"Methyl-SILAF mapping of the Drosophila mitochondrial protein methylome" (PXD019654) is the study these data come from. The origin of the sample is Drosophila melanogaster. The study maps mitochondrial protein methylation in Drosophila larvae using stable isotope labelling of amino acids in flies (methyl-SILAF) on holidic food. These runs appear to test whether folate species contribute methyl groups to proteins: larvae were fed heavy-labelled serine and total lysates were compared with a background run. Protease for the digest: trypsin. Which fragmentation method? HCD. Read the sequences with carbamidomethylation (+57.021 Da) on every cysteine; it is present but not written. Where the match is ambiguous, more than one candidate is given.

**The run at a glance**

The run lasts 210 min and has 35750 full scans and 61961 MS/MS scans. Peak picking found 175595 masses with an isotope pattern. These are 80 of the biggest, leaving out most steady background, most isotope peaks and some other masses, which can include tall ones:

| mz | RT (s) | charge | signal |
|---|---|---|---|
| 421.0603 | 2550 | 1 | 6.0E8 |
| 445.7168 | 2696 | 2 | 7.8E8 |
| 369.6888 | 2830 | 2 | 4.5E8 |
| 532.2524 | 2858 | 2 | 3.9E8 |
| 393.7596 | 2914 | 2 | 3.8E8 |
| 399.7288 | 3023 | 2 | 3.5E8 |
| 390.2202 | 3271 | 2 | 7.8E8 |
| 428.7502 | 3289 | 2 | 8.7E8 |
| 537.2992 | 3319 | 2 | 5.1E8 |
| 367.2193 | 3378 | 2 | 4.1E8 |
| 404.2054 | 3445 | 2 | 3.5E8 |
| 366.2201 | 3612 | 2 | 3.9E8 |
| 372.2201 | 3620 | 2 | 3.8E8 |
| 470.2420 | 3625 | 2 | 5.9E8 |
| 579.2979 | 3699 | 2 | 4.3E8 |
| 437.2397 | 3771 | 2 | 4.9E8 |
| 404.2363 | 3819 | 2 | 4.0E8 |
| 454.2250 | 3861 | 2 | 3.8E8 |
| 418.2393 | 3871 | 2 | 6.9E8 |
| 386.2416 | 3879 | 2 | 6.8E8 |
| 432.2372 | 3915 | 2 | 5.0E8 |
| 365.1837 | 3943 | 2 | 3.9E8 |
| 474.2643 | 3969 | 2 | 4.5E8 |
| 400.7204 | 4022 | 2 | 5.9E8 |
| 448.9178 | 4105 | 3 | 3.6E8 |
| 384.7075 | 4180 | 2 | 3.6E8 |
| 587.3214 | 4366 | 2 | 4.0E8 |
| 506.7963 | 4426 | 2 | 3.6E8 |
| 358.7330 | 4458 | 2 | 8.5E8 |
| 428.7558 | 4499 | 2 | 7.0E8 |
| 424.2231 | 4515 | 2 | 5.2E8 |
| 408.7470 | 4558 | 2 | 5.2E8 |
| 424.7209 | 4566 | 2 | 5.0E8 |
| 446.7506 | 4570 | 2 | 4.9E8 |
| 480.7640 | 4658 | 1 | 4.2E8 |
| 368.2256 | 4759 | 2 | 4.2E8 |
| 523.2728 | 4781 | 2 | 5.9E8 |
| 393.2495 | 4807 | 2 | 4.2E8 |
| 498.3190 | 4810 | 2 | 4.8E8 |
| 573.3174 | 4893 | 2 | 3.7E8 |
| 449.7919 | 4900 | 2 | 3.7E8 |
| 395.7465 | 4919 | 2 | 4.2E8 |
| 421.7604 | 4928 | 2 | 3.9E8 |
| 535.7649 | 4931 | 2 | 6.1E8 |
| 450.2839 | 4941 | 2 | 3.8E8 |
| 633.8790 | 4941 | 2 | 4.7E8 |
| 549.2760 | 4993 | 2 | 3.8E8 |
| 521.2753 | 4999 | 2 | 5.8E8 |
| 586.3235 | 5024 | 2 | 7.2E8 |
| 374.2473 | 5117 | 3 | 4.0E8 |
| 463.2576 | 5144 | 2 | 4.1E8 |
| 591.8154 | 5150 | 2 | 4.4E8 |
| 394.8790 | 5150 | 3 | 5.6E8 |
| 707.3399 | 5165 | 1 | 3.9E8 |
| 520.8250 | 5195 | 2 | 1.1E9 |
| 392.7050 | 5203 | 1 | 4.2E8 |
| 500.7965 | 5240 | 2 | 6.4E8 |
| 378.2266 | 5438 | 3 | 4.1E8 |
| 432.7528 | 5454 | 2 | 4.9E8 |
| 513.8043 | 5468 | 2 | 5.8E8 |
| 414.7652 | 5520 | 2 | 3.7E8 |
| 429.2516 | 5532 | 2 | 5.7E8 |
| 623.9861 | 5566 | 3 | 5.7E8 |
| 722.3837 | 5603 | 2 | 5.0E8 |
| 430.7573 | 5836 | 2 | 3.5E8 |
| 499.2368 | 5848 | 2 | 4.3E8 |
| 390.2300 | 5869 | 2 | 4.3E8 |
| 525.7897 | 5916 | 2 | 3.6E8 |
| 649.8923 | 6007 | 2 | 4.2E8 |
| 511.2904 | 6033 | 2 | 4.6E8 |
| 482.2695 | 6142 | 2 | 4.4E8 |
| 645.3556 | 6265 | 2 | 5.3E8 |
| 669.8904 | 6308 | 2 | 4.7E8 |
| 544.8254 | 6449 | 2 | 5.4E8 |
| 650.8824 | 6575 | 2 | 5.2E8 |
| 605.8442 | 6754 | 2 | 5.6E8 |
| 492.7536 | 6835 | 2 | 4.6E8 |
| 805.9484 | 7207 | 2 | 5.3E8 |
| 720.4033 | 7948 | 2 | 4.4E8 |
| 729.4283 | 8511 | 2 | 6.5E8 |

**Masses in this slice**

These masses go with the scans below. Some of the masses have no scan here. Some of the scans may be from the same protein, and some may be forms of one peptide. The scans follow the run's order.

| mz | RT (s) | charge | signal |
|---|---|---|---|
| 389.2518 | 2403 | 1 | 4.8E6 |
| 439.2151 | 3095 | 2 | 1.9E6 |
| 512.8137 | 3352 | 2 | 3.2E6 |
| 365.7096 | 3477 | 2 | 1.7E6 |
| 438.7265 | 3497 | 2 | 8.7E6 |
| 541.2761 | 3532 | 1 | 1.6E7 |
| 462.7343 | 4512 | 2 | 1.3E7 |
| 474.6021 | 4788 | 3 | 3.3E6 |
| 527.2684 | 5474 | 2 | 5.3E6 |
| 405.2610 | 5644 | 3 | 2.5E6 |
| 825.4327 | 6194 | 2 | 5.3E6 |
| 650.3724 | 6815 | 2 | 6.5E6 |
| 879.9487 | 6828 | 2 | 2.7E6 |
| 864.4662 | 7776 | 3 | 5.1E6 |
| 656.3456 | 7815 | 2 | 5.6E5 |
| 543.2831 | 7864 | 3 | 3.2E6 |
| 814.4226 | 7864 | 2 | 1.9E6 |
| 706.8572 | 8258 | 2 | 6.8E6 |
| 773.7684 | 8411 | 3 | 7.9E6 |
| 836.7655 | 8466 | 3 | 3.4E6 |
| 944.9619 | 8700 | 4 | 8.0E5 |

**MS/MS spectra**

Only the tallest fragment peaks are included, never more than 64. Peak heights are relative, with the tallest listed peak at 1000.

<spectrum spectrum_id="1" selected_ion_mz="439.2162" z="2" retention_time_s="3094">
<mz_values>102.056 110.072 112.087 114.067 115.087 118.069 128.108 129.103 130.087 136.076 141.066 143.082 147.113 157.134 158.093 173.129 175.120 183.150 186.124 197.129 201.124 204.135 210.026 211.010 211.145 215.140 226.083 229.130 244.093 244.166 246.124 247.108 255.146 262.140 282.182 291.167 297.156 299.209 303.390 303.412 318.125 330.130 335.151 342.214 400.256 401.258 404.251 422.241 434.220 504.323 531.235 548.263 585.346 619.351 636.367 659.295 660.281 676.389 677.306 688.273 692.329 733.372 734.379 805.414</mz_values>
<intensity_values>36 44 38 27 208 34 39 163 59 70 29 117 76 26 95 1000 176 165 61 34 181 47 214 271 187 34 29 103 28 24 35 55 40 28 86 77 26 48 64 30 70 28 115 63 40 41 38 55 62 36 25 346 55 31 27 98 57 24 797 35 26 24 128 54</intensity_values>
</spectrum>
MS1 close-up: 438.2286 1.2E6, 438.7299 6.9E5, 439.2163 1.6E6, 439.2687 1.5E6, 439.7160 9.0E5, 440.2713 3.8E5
Peptide call: SLENVCR
Confidence in the match: fairly high, 90%
Source protein: Small ribosomal subunit protein uS10 (RpS20, P55828)
Fragment annotation:
- y1, 175.120
- y2, 335.151
- y3, 434.220
- y4, 548.263
- y5, 677.306
- b2, 201.124
- y1-17, 158.093
- y2-17, 318.125
- y4-17, 531.235
- y5-18, 659.295
- y5-17, 660.281
- a2, 173.129
- int(EN-18), 226.083
- int(EN), 244.093
- imm. E, 102.056
- imm. R-17, 112.087

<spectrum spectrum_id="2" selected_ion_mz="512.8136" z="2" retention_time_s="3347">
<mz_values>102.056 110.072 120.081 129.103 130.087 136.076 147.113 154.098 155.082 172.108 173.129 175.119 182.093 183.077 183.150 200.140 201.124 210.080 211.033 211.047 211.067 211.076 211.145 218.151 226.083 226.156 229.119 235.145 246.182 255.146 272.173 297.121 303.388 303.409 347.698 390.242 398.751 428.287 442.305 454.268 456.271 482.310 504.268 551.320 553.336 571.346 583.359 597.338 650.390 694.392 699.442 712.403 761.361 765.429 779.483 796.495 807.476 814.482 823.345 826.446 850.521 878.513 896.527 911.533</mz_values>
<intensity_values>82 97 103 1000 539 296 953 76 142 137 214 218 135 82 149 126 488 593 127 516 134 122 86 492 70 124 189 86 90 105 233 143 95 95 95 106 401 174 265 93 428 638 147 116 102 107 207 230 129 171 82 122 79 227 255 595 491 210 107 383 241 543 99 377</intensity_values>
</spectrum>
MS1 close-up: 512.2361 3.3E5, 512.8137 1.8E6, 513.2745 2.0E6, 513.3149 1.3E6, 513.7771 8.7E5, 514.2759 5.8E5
Peptide call: LPTREPLAK
Confidence in the match: high, 99%
Source protein: Complex I assembly factor Egm, mitochondrial (Egm, Q5U117)
Fragment annotation:
- y1, 147.113
- y2, 218.151
- y4, 428.287
- y7, 814.482
- y8, 911.533
- y8(2+), 456.271
- b2, 211.145
- b5, 597.338
- b6, 694.392
- b6(2+), 347.698
- b7, 807.476
- b8, 878.513
- y1-18, 129.103
- y1-17, 130.087
- y2-18, 200.140
- y2-17, 201.124
- a2, 183.150
- a7, 779.483
- a8, 850.521
- imm. E, 102.056
Likely also present: QANETPLPR (2+), giving y1 175.119, y2 272.173, y4 482.310, y5 583.359, y6 712.403, y7 826.446

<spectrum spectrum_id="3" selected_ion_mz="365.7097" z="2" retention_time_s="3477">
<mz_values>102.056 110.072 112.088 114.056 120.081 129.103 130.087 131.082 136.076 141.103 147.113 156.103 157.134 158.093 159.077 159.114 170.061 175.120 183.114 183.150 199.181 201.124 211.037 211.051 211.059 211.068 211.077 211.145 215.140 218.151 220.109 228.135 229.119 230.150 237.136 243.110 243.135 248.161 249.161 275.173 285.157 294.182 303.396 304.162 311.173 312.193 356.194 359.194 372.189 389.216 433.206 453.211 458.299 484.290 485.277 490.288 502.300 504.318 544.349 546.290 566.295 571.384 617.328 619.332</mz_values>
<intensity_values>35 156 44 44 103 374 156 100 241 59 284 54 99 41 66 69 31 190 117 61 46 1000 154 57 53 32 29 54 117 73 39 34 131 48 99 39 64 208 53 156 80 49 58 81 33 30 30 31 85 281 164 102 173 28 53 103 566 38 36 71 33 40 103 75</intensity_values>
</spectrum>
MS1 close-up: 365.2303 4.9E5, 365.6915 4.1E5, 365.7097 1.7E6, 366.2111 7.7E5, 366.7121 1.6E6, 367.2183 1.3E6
Peptide call: DLINGAK
Confidence in the match: fairly high, 95%
Source protein: Small ribosomal subunit protein uS10 (RpS20, P55828)
Fragment annotation:
- y1, 147.113
- y2, 218.151
- y3, 275.173
- y4, 389.216
- y5, 502.300
- b2, 229.119
- y1-18, 129.103
- y1-17, 130.087
- y4-17, 372.189
- y5-17, 485.277
- b6-18, 566.295
- a2, 201.124
- int(IN), 228.135
- int(NGA), 243.110
- int(ING), 285.157
- int(INGA), 356.194

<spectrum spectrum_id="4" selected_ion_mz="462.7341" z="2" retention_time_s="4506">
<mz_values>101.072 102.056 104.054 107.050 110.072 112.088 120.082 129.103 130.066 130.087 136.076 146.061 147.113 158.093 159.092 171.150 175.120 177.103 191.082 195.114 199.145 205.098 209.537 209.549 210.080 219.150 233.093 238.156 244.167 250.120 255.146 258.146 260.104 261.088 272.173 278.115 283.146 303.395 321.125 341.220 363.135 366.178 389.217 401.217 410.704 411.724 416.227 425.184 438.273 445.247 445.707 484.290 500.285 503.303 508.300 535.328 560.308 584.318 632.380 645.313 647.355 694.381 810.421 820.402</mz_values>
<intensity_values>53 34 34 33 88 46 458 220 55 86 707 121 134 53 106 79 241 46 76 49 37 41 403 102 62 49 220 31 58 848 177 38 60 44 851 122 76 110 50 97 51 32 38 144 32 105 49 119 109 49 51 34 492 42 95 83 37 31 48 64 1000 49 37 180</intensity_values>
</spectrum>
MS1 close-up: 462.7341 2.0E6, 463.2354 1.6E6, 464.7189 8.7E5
Peptide call: NYFVEPR
Confidence in the match: high, 99%
Source protein: Complex I assembly factor Egm, mitochondrial (Egm, Q5U117)
Fragment annotation:
- y1, 175.120
- y2, 272.173
- y3, 401.217
- y4, 500.285
- y5, 647.355
- y6, 810.421
- b2, 278.115
- b3, 425.184
- y1-17, 158.093
- y2-17, 255.146
- b2-18, 260.104
- b2-17, 261.088
- a2, 250.120
- imm. E, 102.056
- imm. R-17, 112.088
- imm. F, 120.082
- imm. Y, 136.076
Likely also present: VVYTPPPPPPPPK (3+), giving y1 147.113, b2 199.145, y2 244.167, y3 341.220, y4 438.273, y5 535.328, b5 560.308, y6 632.380

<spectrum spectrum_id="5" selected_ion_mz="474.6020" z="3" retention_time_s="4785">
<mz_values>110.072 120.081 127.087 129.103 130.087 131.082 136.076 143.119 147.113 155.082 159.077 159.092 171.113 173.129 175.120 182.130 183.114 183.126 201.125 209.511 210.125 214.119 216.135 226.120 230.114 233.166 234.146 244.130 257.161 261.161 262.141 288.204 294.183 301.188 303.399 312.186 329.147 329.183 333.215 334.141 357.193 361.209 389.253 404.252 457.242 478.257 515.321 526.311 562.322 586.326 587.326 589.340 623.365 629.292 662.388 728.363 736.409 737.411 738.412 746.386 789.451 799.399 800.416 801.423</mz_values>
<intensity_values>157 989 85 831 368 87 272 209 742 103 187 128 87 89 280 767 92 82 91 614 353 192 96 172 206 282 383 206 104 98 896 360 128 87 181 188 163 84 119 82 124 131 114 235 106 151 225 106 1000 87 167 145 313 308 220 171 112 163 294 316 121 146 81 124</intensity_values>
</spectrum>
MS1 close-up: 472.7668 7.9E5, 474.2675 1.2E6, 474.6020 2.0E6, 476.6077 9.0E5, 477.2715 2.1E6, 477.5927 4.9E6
Peptide call: NMVRQGIPHTLR
Confidence in the match: low, 60%
Other possibilities: none of these - low, 40%
Source protein: Small G protein signaling modulator 3 (Dmel\CG12241, Q9VFB6), if the peptide is right
Fragment annotation:
- y1, 175.120
- y2, 288.204
- y3, 389.253
- y4, 526.311
- y5, 623.365
- y5(2+), 312.186
- imm. H, 110.072

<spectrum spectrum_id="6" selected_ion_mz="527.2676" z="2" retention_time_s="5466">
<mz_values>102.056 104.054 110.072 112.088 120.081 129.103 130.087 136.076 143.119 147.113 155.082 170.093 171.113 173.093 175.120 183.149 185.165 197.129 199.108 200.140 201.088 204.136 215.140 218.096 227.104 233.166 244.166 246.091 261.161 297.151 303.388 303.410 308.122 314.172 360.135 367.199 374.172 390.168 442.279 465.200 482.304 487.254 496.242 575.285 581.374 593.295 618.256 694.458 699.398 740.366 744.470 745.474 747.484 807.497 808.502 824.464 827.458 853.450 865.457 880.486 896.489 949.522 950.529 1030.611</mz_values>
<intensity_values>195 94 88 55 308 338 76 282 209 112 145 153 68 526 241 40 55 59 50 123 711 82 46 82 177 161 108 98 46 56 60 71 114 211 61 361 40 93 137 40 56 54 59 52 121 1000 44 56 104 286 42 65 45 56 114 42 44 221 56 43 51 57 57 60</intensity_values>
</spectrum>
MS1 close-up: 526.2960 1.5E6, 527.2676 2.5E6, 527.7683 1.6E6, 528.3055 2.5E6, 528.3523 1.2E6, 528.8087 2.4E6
Peptide call: AELFPEYGK
Confidence in the match: high, 99%
Source protein: Complex I assembly factor Egm, mitochondrial (Egm, Q5U117)
Fragment annotation:
- y1, 147.113
- y2, 204.136
- y3, 367.199
- y4, 496.242
- y5, 593.295
- y5(2+), 297.151
- y6, 740.366
- y7, 853.450
- b2, 201.088
- b3, 314.172
- y1-18, 129.103
- y1-17, 130.087
- y5-18, 575.285
- a2, 173.093
- int(PE-28), 199.108
- int(PE), 227.104
- int(LF-28), 233.166
- int(LF), 261.161
- int(FPE), 374.172
- int(PEY), 390.168
- int(ELFP), 487.254
- imm. E, 102.056
- imm. F, 120.081
- imm. Y, 136.076

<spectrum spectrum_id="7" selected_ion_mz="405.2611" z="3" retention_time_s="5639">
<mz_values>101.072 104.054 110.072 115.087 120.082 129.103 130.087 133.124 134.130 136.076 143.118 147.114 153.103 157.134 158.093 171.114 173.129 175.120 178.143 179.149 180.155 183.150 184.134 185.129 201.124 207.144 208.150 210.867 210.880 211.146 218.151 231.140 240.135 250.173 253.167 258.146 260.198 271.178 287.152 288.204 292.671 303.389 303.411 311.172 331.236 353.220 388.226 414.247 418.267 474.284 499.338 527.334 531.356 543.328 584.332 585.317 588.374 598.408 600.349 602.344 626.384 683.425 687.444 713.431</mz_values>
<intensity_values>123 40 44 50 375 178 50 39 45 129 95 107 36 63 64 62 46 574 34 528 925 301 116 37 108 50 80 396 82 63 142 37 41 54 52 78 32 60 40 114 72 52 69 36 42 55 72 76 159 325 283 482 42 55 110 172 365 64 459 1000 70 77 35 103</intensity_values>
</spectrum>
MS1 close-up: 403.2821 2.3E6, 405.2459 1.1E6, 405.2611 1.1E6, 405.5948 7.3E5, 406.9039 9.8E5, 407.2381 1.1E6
Peptide call: LRGSLVGLSLAK
Confidence in the match: high, 99%
Source protein: Complex I assembly factor Egm, mitochondrial (Egm, Q5U117)
Fragment annotation:
- y1, 147.114
- y2, 218.151
- y3, 331.236
- y4, 418.267
- y5, 531.356
- y6, 588.374
- y7, 687.444
- b4, 414.247
- b5, 527.334
- b7, 683.425
- y1-18, 129.103
- y1-17, 130.087
- y2-17, 201.124
- b2-17, 253.167
- a5, 499.338

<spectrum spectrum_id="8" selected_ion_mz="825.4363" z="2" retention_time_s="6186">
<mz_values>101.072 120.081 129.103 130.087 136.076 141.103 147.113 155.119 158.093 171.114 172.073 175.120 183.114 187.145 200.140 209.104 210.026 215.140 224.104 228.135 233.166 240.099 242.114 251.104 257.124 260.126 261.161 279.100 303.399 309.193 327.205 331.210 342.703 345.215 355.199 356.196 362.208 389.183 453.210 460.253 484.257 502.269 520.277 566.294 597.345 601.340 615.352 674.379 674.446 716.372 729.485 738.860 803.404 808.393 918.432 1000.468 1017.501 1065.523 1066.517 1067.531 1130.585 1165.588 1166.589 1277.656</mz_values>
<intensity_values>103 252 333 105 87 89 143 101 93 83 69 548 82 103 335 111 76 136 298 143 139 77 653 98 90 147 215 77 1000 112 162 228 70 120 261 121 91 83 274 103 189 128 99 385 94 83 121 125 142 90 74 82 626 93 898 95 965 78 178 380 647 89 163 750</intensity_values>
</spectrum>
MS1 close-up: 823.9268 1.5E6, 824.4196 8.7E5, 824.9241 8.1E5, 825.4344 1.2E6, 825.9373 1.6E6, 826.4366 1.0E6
Peptide call: GTTIFLVDSQQEGVR
Confidence in the match: high, 99%
Source protein: Complex I assembly factor Egm, mitochondrial (Egm, Q5U117)
Fragment annotation:
- y1, 175.120
- y3, 331.210
- y4, 460.253
- y6, 716.372
- y7, 803.404
- y8, 918.432
- y9, 1017.501
- y10, 1130.585
- y11, 1277.656
- b3, 260.126
- b5, 520.277
- y1-17, 158.093
- y9-17, 1000.468
- b3-18, 242.114
- b4-18, 355.199
- b5-18, 502.269
- b6-18, 615.352
- int(TI-28), 187.145
- int(TI), 215.140
- int(IF-28), 233.166
- int(QQ), 257.124
- int(IF), 261.161
- int(TIF), 362.208
- imm. Q, 101.072
- imm. F, 120.081

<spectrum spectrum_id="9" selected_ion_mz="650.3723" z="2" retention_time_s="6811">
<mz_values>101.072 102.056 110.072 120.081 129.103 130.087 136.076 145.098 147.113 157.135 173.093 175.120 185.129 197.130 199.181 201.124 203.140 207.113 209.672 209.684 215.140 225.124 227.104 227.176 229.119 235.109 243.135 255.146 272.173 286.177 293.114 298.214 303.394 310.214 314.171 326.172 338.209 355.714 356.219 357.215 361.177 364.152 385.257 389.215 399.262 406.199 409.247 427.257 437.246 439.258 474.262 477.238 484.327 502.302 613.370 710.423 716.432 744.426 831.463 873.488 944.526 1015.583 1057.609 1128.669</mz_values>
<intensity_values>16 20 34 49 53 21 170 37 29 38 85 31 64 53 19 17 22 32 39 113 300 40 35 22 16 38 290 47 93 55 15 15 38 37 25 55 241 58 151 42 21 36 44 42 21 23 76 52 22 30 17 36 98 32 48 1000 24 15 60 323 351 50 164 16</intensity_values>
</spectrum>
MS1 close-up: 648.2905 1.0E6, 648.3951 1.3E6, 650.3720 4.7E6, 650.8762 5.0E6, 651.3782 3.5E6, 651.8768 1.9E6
Peptide call: ELLAYPEVIPR
Confidence in the match: high, 99%
Source protein: Complex I assembly factor Egm, mitochondrial (Egm, Q5U117)
Fragment annotation:
- y1, 175.120
- y2, 272.173
- y3, 385.257
- y4, 484.327
- y5, 613.370
- y6, 710.423
- y6(2+), 355.714
- y7, 873.488
- y7(2+), 437.246
- y8, 944.526
- y9, 1057.609
- b2, 243.135
- b3, 356.219
- b4, 427.257
- y2-17, 255.146
- b2-18, 225.124
- b3-18, 338.209
- b4-18, 409.247
- a1, 102.056
- a2, 215.140
- a4, 399.262
- int(LA-28), 157.135
- int(LA), 185.129
- int(LL-28), 199.181
- int(EV-28), 201.124
- int(AY-28), 207.113
- int(PE), 227.104
- int(LL), 227.176
- int(EV), 229.119
- int(AY), 235.109
- int(LLA), 298.214
- int(VIP), 310.214
- int(PEV), 326.172
- int(PEVI), 439.258
- imm. Y, 136.076
Likely also present: TALAIDTIINQK (2+), giving y1 147.113, b2 173.093, b3 286.177, b4 357.215, y3 389.215, y4 502.302, y6 716.432, y7 831.463, y9 1015.583, y10 1128.669

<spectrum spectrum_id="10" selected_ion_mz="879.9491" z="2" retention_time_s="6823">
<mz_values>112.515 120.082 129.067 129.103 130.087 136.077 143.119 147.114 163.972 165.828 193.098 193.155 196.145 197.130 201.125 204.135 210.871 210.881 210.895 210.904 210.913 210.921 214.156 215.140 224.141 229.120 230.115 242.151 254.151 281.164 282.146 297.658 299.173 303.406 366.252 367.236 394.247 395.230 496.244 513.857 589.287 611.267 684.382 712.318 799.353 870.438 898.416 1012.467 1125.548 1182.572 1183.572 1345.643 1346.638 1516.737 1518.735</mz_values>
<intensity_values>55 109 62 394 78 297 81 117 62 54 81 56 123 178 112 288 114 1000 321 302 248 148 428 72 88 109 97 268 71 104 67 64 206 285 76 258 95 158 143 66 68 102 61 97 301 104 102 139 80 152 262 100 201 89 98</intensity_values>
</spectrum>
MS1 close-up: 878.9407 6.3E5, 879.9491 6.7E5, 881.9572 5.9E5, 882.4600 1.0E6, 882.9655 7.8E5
Peptide call: QLGLYGLNVSTDYEGK isolated at M+2
Confidence in the match: high, 99%
Source protein: Complex I assembly factor Egm, mitochondrial (Egm, Q5U117)
Fragment annotation:
- y1, 147.114
- y2, 204.135
- y4, 496.244
- y5, 611.267
- y6, 712.318
- y7, 799.353
- y8, 898.416
- y9, 1012.467
- y10, 1125.548
- y11, 1182.572
- y12, 1345.643
- b2, 242.151
- b3, 299.173
- y1-18, 129.103
- y1-17, 130.087
- b2-18, 224.141
- b3-18, 281.164
- b3-17, 282.146
- b4-18, 394.247
- b4-17, 395.230
- a2, 214.156
- p-17(2+), 870.438
- imm. Y, 136.077
- y11 13C, 1183.572
- y12 13C, 1346.638

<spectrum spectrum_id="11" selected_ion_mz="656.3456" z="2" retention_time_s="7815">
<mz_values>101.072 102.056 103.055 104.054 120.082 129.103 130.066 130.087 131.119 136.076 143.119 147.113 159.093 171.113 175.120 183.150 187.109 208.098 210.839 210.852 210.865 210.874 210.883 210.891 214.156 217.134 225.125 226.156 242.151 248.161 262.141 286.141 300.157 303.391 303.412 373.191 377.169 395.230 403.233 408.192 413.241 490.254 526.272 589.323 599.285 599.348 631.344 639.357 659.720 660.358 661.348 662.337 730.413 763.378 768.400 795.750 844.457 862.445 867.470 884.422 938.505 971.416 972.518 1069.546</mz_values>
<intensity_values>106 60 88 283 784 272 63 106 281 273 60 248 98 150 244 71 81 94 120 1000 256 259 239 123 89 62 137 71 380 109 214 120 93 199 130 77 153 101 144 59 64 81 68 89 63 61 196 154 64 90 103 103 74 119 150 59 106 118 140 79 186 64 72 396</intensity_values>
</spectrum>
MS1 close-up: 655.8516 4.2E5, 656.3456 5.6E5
Peptide call: LQMAVELMFTK isolated at M+1
Confidence in the match: fairly high, 90%
Source protein: Complex I assembly factor Egm, mitochondrial (Egm, Q5U117)
Fragment annotation:
- y1, 147.113
- y2, 248.161
- y3, 395.230
- y4, 526.272
- y5, 639.357
- y6, 768.400
- y7, 867.470
- y8, 938.505
- y9, 1069.546
- b2, 242.151
- b3, 373.191
- y1-18, 129.103
- y1-17, 130.087
- b2-17, 225.125
- a2, 214.156
- int(AVE), 300.157
- int(AVEL), 413.241
- imm. Q, 101.072
- imm. E, 102.056
- imm. M, 104.054
- imm. F, 120.082

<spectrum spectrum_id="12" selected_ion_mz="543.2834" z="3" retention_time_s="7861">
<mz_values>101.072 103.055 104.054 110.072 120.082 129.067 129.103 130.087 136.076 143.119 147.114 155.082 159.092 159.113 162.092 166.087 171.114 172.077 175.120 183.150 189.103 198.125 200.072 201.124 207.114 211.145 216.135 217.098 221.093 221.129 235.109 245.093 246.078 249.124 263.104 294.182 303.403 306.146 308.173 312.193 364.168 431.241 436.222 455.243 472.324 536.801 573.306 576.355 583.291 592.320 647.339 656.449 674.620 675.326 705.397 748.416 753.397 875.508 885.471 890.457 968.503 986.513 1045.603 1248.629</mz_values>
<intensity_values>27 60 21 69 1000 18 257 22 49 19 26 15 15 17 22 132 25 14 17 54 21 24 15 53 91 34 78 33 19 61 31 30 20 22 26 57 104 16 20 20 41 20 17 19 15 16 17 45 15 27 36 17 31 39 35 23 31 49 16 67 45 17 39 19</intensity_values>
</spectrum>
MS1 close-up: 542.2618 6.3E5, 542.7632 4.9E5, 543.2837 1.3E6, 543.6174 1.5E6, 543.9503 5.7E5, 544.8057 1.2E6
Peptide call: SKGYFAVHPLTFNF
Confidence in the match: fairly high, 90%
Source protein: Complex I assembly factor Egm, mitochondrial (Egm, Q5U117)
Fragment annotation:
- y1, 166.087
- b2, 216.135
- b4, 436.222
- b5, 583.291
- b7, 753.397
- b8, 890.457
- y2-17, 263.104
- b2-18, 198.125
- b11-18(2+), 592.320
- int(AV-28), 143.119
- int(AV), 171.114
- int(PL-28), 183.150
- int(PL), 211.145
- int(GY), 221.093
- int(TF-28), 221.129
- int(TF), 249.124
- int(PLT-18), 294.182
- int(AVH), 308.173
- int(PLT), 312.193
- int(FAVH), 455.243
- int(PLTFN), 573.306
- imm. H, 110.072
- imm. F, 120.082
- imm. Y, 136.076

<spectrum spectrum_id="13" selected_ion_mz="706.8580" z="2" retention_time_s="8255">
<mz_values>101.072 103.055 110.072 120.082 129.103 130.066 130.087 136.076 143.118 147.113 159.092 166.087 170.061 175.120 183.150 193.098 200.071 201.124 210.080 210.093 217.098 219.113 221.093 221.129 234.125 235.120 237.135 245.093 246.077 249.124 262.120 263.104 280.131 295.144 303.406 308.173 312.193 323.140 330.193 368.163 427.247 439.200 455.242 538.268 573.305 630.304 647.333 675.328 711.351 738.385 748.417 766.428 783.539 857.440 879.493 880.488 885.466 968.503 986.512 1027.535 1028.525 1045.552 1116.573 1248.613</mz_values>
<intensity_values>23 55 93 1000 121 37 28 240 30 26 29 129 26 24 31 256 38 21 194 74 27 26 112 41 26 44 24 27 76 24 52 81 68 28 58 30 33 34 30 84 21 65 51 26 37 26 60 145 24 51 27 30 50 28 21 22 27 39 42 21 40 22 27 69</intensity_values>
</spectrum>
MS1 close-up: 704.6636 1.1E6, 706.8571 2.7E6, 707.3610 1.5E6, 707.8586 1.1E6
Compared with scan 12, this peptide measures about 215.13 Da lighter. Shared peaks include scan 12's y1. Moved by the same mass: scan 12's b4 to 221.093 (b2 here), b5 to 368.163 (b3 here), b7 to 538.268 (b5 here), b8 to 675.328 (b6 here).
Peptide call: GYFAVHPLTFNF
Confidence in the match: high, 99%
Source protein: Complex I assembly factor Egm, mitochondrial (Egm, Q5U117)
Fragment annotation:
- y1, 166.087
- y2, 280.131
- y6, 738.385
- y9, 1045.552
- b2, 221.093
- b3, 368.163
- b4, 439.200
- b5, 538.268
- b6, 675.328
- b8, 885.466
- b9, 986.512
- y2-18, 262.120
- y2-17, 263.104
- y7-18, 857.440
- y9-18, 1027.535
- y9-17, 1028.525
- b9-18, 968.503
- a2, 193.098
- a6, 647.333
- int(FA), 219.113
- int(TF-28), 221.129
- int(HP), 235.120
- int(VH), 237.135
- int(TF), 249.124
- int(AVH), 308.173
- int(PLT), 312.193
- int(FAVH), 455.242
- int(PLTFN), 573.305
- imm. H, 110.072
- imm. F, 120.082
- imm. Y, 136.076

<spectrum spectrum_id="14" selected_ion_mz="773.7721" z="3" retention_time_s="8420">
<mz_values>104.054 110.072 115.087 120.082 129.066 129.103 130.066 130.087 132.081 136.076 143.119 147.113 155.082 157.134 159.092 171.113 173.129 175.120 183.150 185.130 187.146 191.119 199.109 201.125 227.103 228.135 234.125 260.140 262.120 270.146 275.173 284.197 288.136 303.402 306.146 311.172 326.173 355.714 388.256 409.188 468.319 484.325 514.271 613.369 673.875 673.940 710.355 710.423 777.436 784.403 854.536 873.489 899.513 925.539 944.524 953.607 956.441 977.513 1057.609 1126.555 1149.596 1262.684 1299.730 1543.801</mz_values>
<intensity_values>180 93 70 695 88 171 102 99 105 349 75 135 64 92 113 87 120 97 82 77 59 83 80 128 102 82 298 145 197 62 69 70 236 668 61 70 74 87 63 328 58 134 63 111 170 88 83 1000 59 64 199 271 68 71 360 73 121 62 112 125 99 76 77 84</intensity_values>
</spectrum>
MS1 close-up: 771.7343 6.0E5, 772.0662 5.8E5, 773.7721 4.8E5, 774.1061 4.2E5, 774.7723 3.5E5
Against scan 9, this peptide measures about 1019.56 Da heavier. Shared peaks include that scan's y1, y4, y5, y6, y6(2+), y7, y8 and y9. Shifted by that mass: that scan's b2 to 1262.684 (b11 here).
Peptide call: NFFIGVVDKELLAYPEVIPR
Confidence in the match: fairly high, 90%
Source protein: Complex I assembly factor Egm, mitochondrial (Egm, Q5U117)
Fragment annotation:
- y1, 175.120
- y4, 484.325
- y5, 613.369
- y6, 710.423
- y6(2+), 355.714
- y7, 873.489
- y8, 944.524
- y9, 1057.609
- y11, 1299.730
- y16(2+), 899.513
- b2, 262.120
- b3, 409.188
- b7, 777.436
- b10, 1149.596
- b11, 1262.684
- a2, 234.125
- int(IG-28), 143.119
- int(LA-28), 157.134
- int(IG), 171.113
- int(LA), 185.130
- int(PE-28), 199.109
- int(PE), 227.103
- int(PEV), 326.173
- imm. F, 120.082
- imm. Y, 136.076

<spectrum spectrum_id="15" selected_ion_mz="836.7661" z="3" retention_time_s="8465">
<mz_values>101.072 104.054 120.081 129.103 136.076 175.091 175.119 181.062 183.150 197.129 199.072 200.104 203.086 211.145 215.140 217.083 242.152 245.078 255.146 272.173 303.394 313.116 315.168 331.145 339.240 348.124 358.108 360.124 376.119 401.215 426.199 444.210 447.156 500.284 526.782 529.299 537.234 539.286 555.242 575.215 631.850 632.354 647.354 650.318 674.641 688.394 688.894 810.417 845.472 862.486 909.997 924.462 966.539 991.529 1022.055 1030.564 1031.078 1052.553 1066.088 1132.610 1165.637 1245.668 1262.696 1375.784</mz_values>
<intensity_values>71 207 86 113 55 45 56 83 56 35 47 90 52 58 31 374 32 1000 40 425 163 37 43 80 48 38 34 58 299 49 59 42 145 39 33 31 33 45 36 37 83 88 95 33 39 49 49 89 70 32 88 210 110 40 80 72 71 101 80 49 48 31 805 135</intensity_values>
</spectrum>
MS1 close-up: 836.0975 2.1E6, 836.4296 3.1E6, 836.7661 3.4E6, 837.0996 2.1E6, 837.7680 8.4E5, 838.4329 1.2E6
Peptide call: DEMAQLENSLLPLKNYFVEPR isolated at M+2
Confidence in the match: high, 99%
Source protein: Complex I assembly factor Egm, mitochondrial (Egm, Q5U117)
Fragment annotation:
- y1, 175.119
- y2, 272.173
- y3, 401.215
- y4, 500.284
- y5, 647.354
- y6, 810.417
- y7, 924.462
- y8, 1052.553
- y8(2+), 526.782
- y9, 1165.637
- y10, 1262.696
- y10(2+), 631.850
- y11, 1375.784
- y11(2+), 688.394
- y14(2+), 845.472
- y15(2+), 909.997
- y16(2+), 966.539
- y17(2+), 1030.564
- y18(2+), 1066.088
- b2, 245.078
- b3, 376.119
- b4, 447.156
- b5, 575.215
- y2-17, 255.146
- y10-17, 1245.668
- y17-17(2+), 1022.055
- b3-18, 358.108
- a2, 217.083
- a3, 348.124
- int(MA-28), 175.091
- int(LP-28), 183.150
- int(AQ), 200.104
- int(MA), 203.086
- int(LP), 211.145
- int(QL), 242.152
- int(NSL), 315.168
- int(MAQ), 331.145
- int(PLK), 339.240
- int(LENS), 444.210
- imm. Q, 101.072
- imm. M, 104.054
- imm. F, 120.081
- imm. Y, 136.076
- y10(2+) 13C, 632.354
- y11(2+) 13C, 688.894

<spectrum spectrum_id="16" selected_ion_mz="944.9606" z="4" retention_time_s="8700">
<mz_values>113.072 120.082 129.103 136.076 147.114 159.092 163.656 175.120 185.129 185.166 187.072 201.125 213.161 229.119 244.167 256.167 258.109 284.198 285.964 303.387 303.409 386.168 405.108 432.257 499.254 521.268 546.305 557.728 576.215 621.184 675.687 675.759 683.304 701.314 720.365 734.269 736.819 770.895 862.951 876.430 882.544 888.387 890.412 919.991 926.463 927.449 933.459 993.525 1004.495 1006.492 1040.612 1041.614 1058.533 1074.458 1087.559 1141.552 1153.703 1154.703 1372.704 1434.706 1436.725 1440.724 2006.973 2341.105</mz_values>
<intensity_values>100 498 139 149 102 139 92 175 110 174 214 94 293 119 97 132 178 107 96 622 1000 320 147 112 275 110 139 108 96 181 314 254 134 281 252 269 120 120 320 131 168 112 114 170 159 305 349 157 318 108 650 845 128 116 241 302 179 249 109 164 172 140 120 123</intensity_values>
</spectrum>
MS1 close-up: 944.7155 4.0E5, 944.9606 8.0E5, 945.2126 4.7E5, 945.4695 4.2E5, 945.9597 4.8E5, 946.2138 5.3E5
Peptide call: not identified

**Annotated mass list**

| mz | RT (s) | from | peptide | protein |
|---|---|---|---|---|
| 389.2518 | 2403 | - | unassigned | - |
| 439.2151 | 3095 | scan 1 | SLENVCR | RpS20 |
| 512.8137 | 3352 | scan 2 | LPTREPLAK | Egm |
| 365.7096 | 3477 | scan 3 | DLINGAK | RpS20 |
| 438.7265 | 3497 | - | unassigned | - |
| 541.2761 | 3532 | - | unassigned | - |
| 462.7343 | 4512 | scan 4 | NYFVEPR | Egm |
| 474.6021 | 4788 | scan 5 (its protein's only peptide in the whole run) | NMVRQGIPHTLR (uncertain) | Small G protein signaling modulator 3 (Q9VFB6), if the peptide is right (rests on one peptide) |
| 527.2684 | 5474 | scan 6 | AELFPEYGK | Egm |
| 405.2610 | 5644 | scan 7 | LRGSLVGLSLAK | Egm |
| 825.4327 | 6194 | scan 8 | GTTIFLVDSQQEGVR | Egm |
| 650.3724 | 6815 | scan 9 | ELLAYPEVIPR | Egm |
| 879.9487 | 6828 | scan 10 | QLGLYGLNVSTDYEGK isolated at M+2 | Egm |
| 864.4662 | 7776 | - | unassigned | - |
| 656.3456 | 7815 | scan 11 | LQMAVELMFTK isolated at M+1 | Egm |
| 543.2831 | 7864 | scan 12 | SKGYFAVHPLTFNF | Egm |
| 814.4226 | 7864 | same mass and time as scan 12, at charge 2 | SKGYFAVHPLTFNF | Egm |
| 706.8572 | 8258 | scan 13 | GYFAVHPLTFNF | Egm |
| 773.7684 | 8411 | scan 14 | NFFIGVVDKELLAYPEVIPR | Egm |
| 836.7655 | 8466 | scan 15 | DEMAQLENSLLPLKNYFVEPR isolated at M+2 | Egm |
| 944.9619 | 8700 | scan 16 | unassigned | - |

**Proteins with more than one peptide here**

- Scans 1 and 3: 2 peptides of Small ribosomal subunit protein uS10 (RpS20, P55828). These scans cover residues 33-46 of its 120 residues.
- Scans 2, 4, 6, 7, 8, 9, 10, 11, 12, 13, 14 and 15: 12 peptides of Complex I assembly factor Egm, mitochondrial (Egm, Q5U117). These scans cover residues 63-112, 124-139, 215-223, 261-275, 325-336, 526-536 and 626-639 of its 639 residues.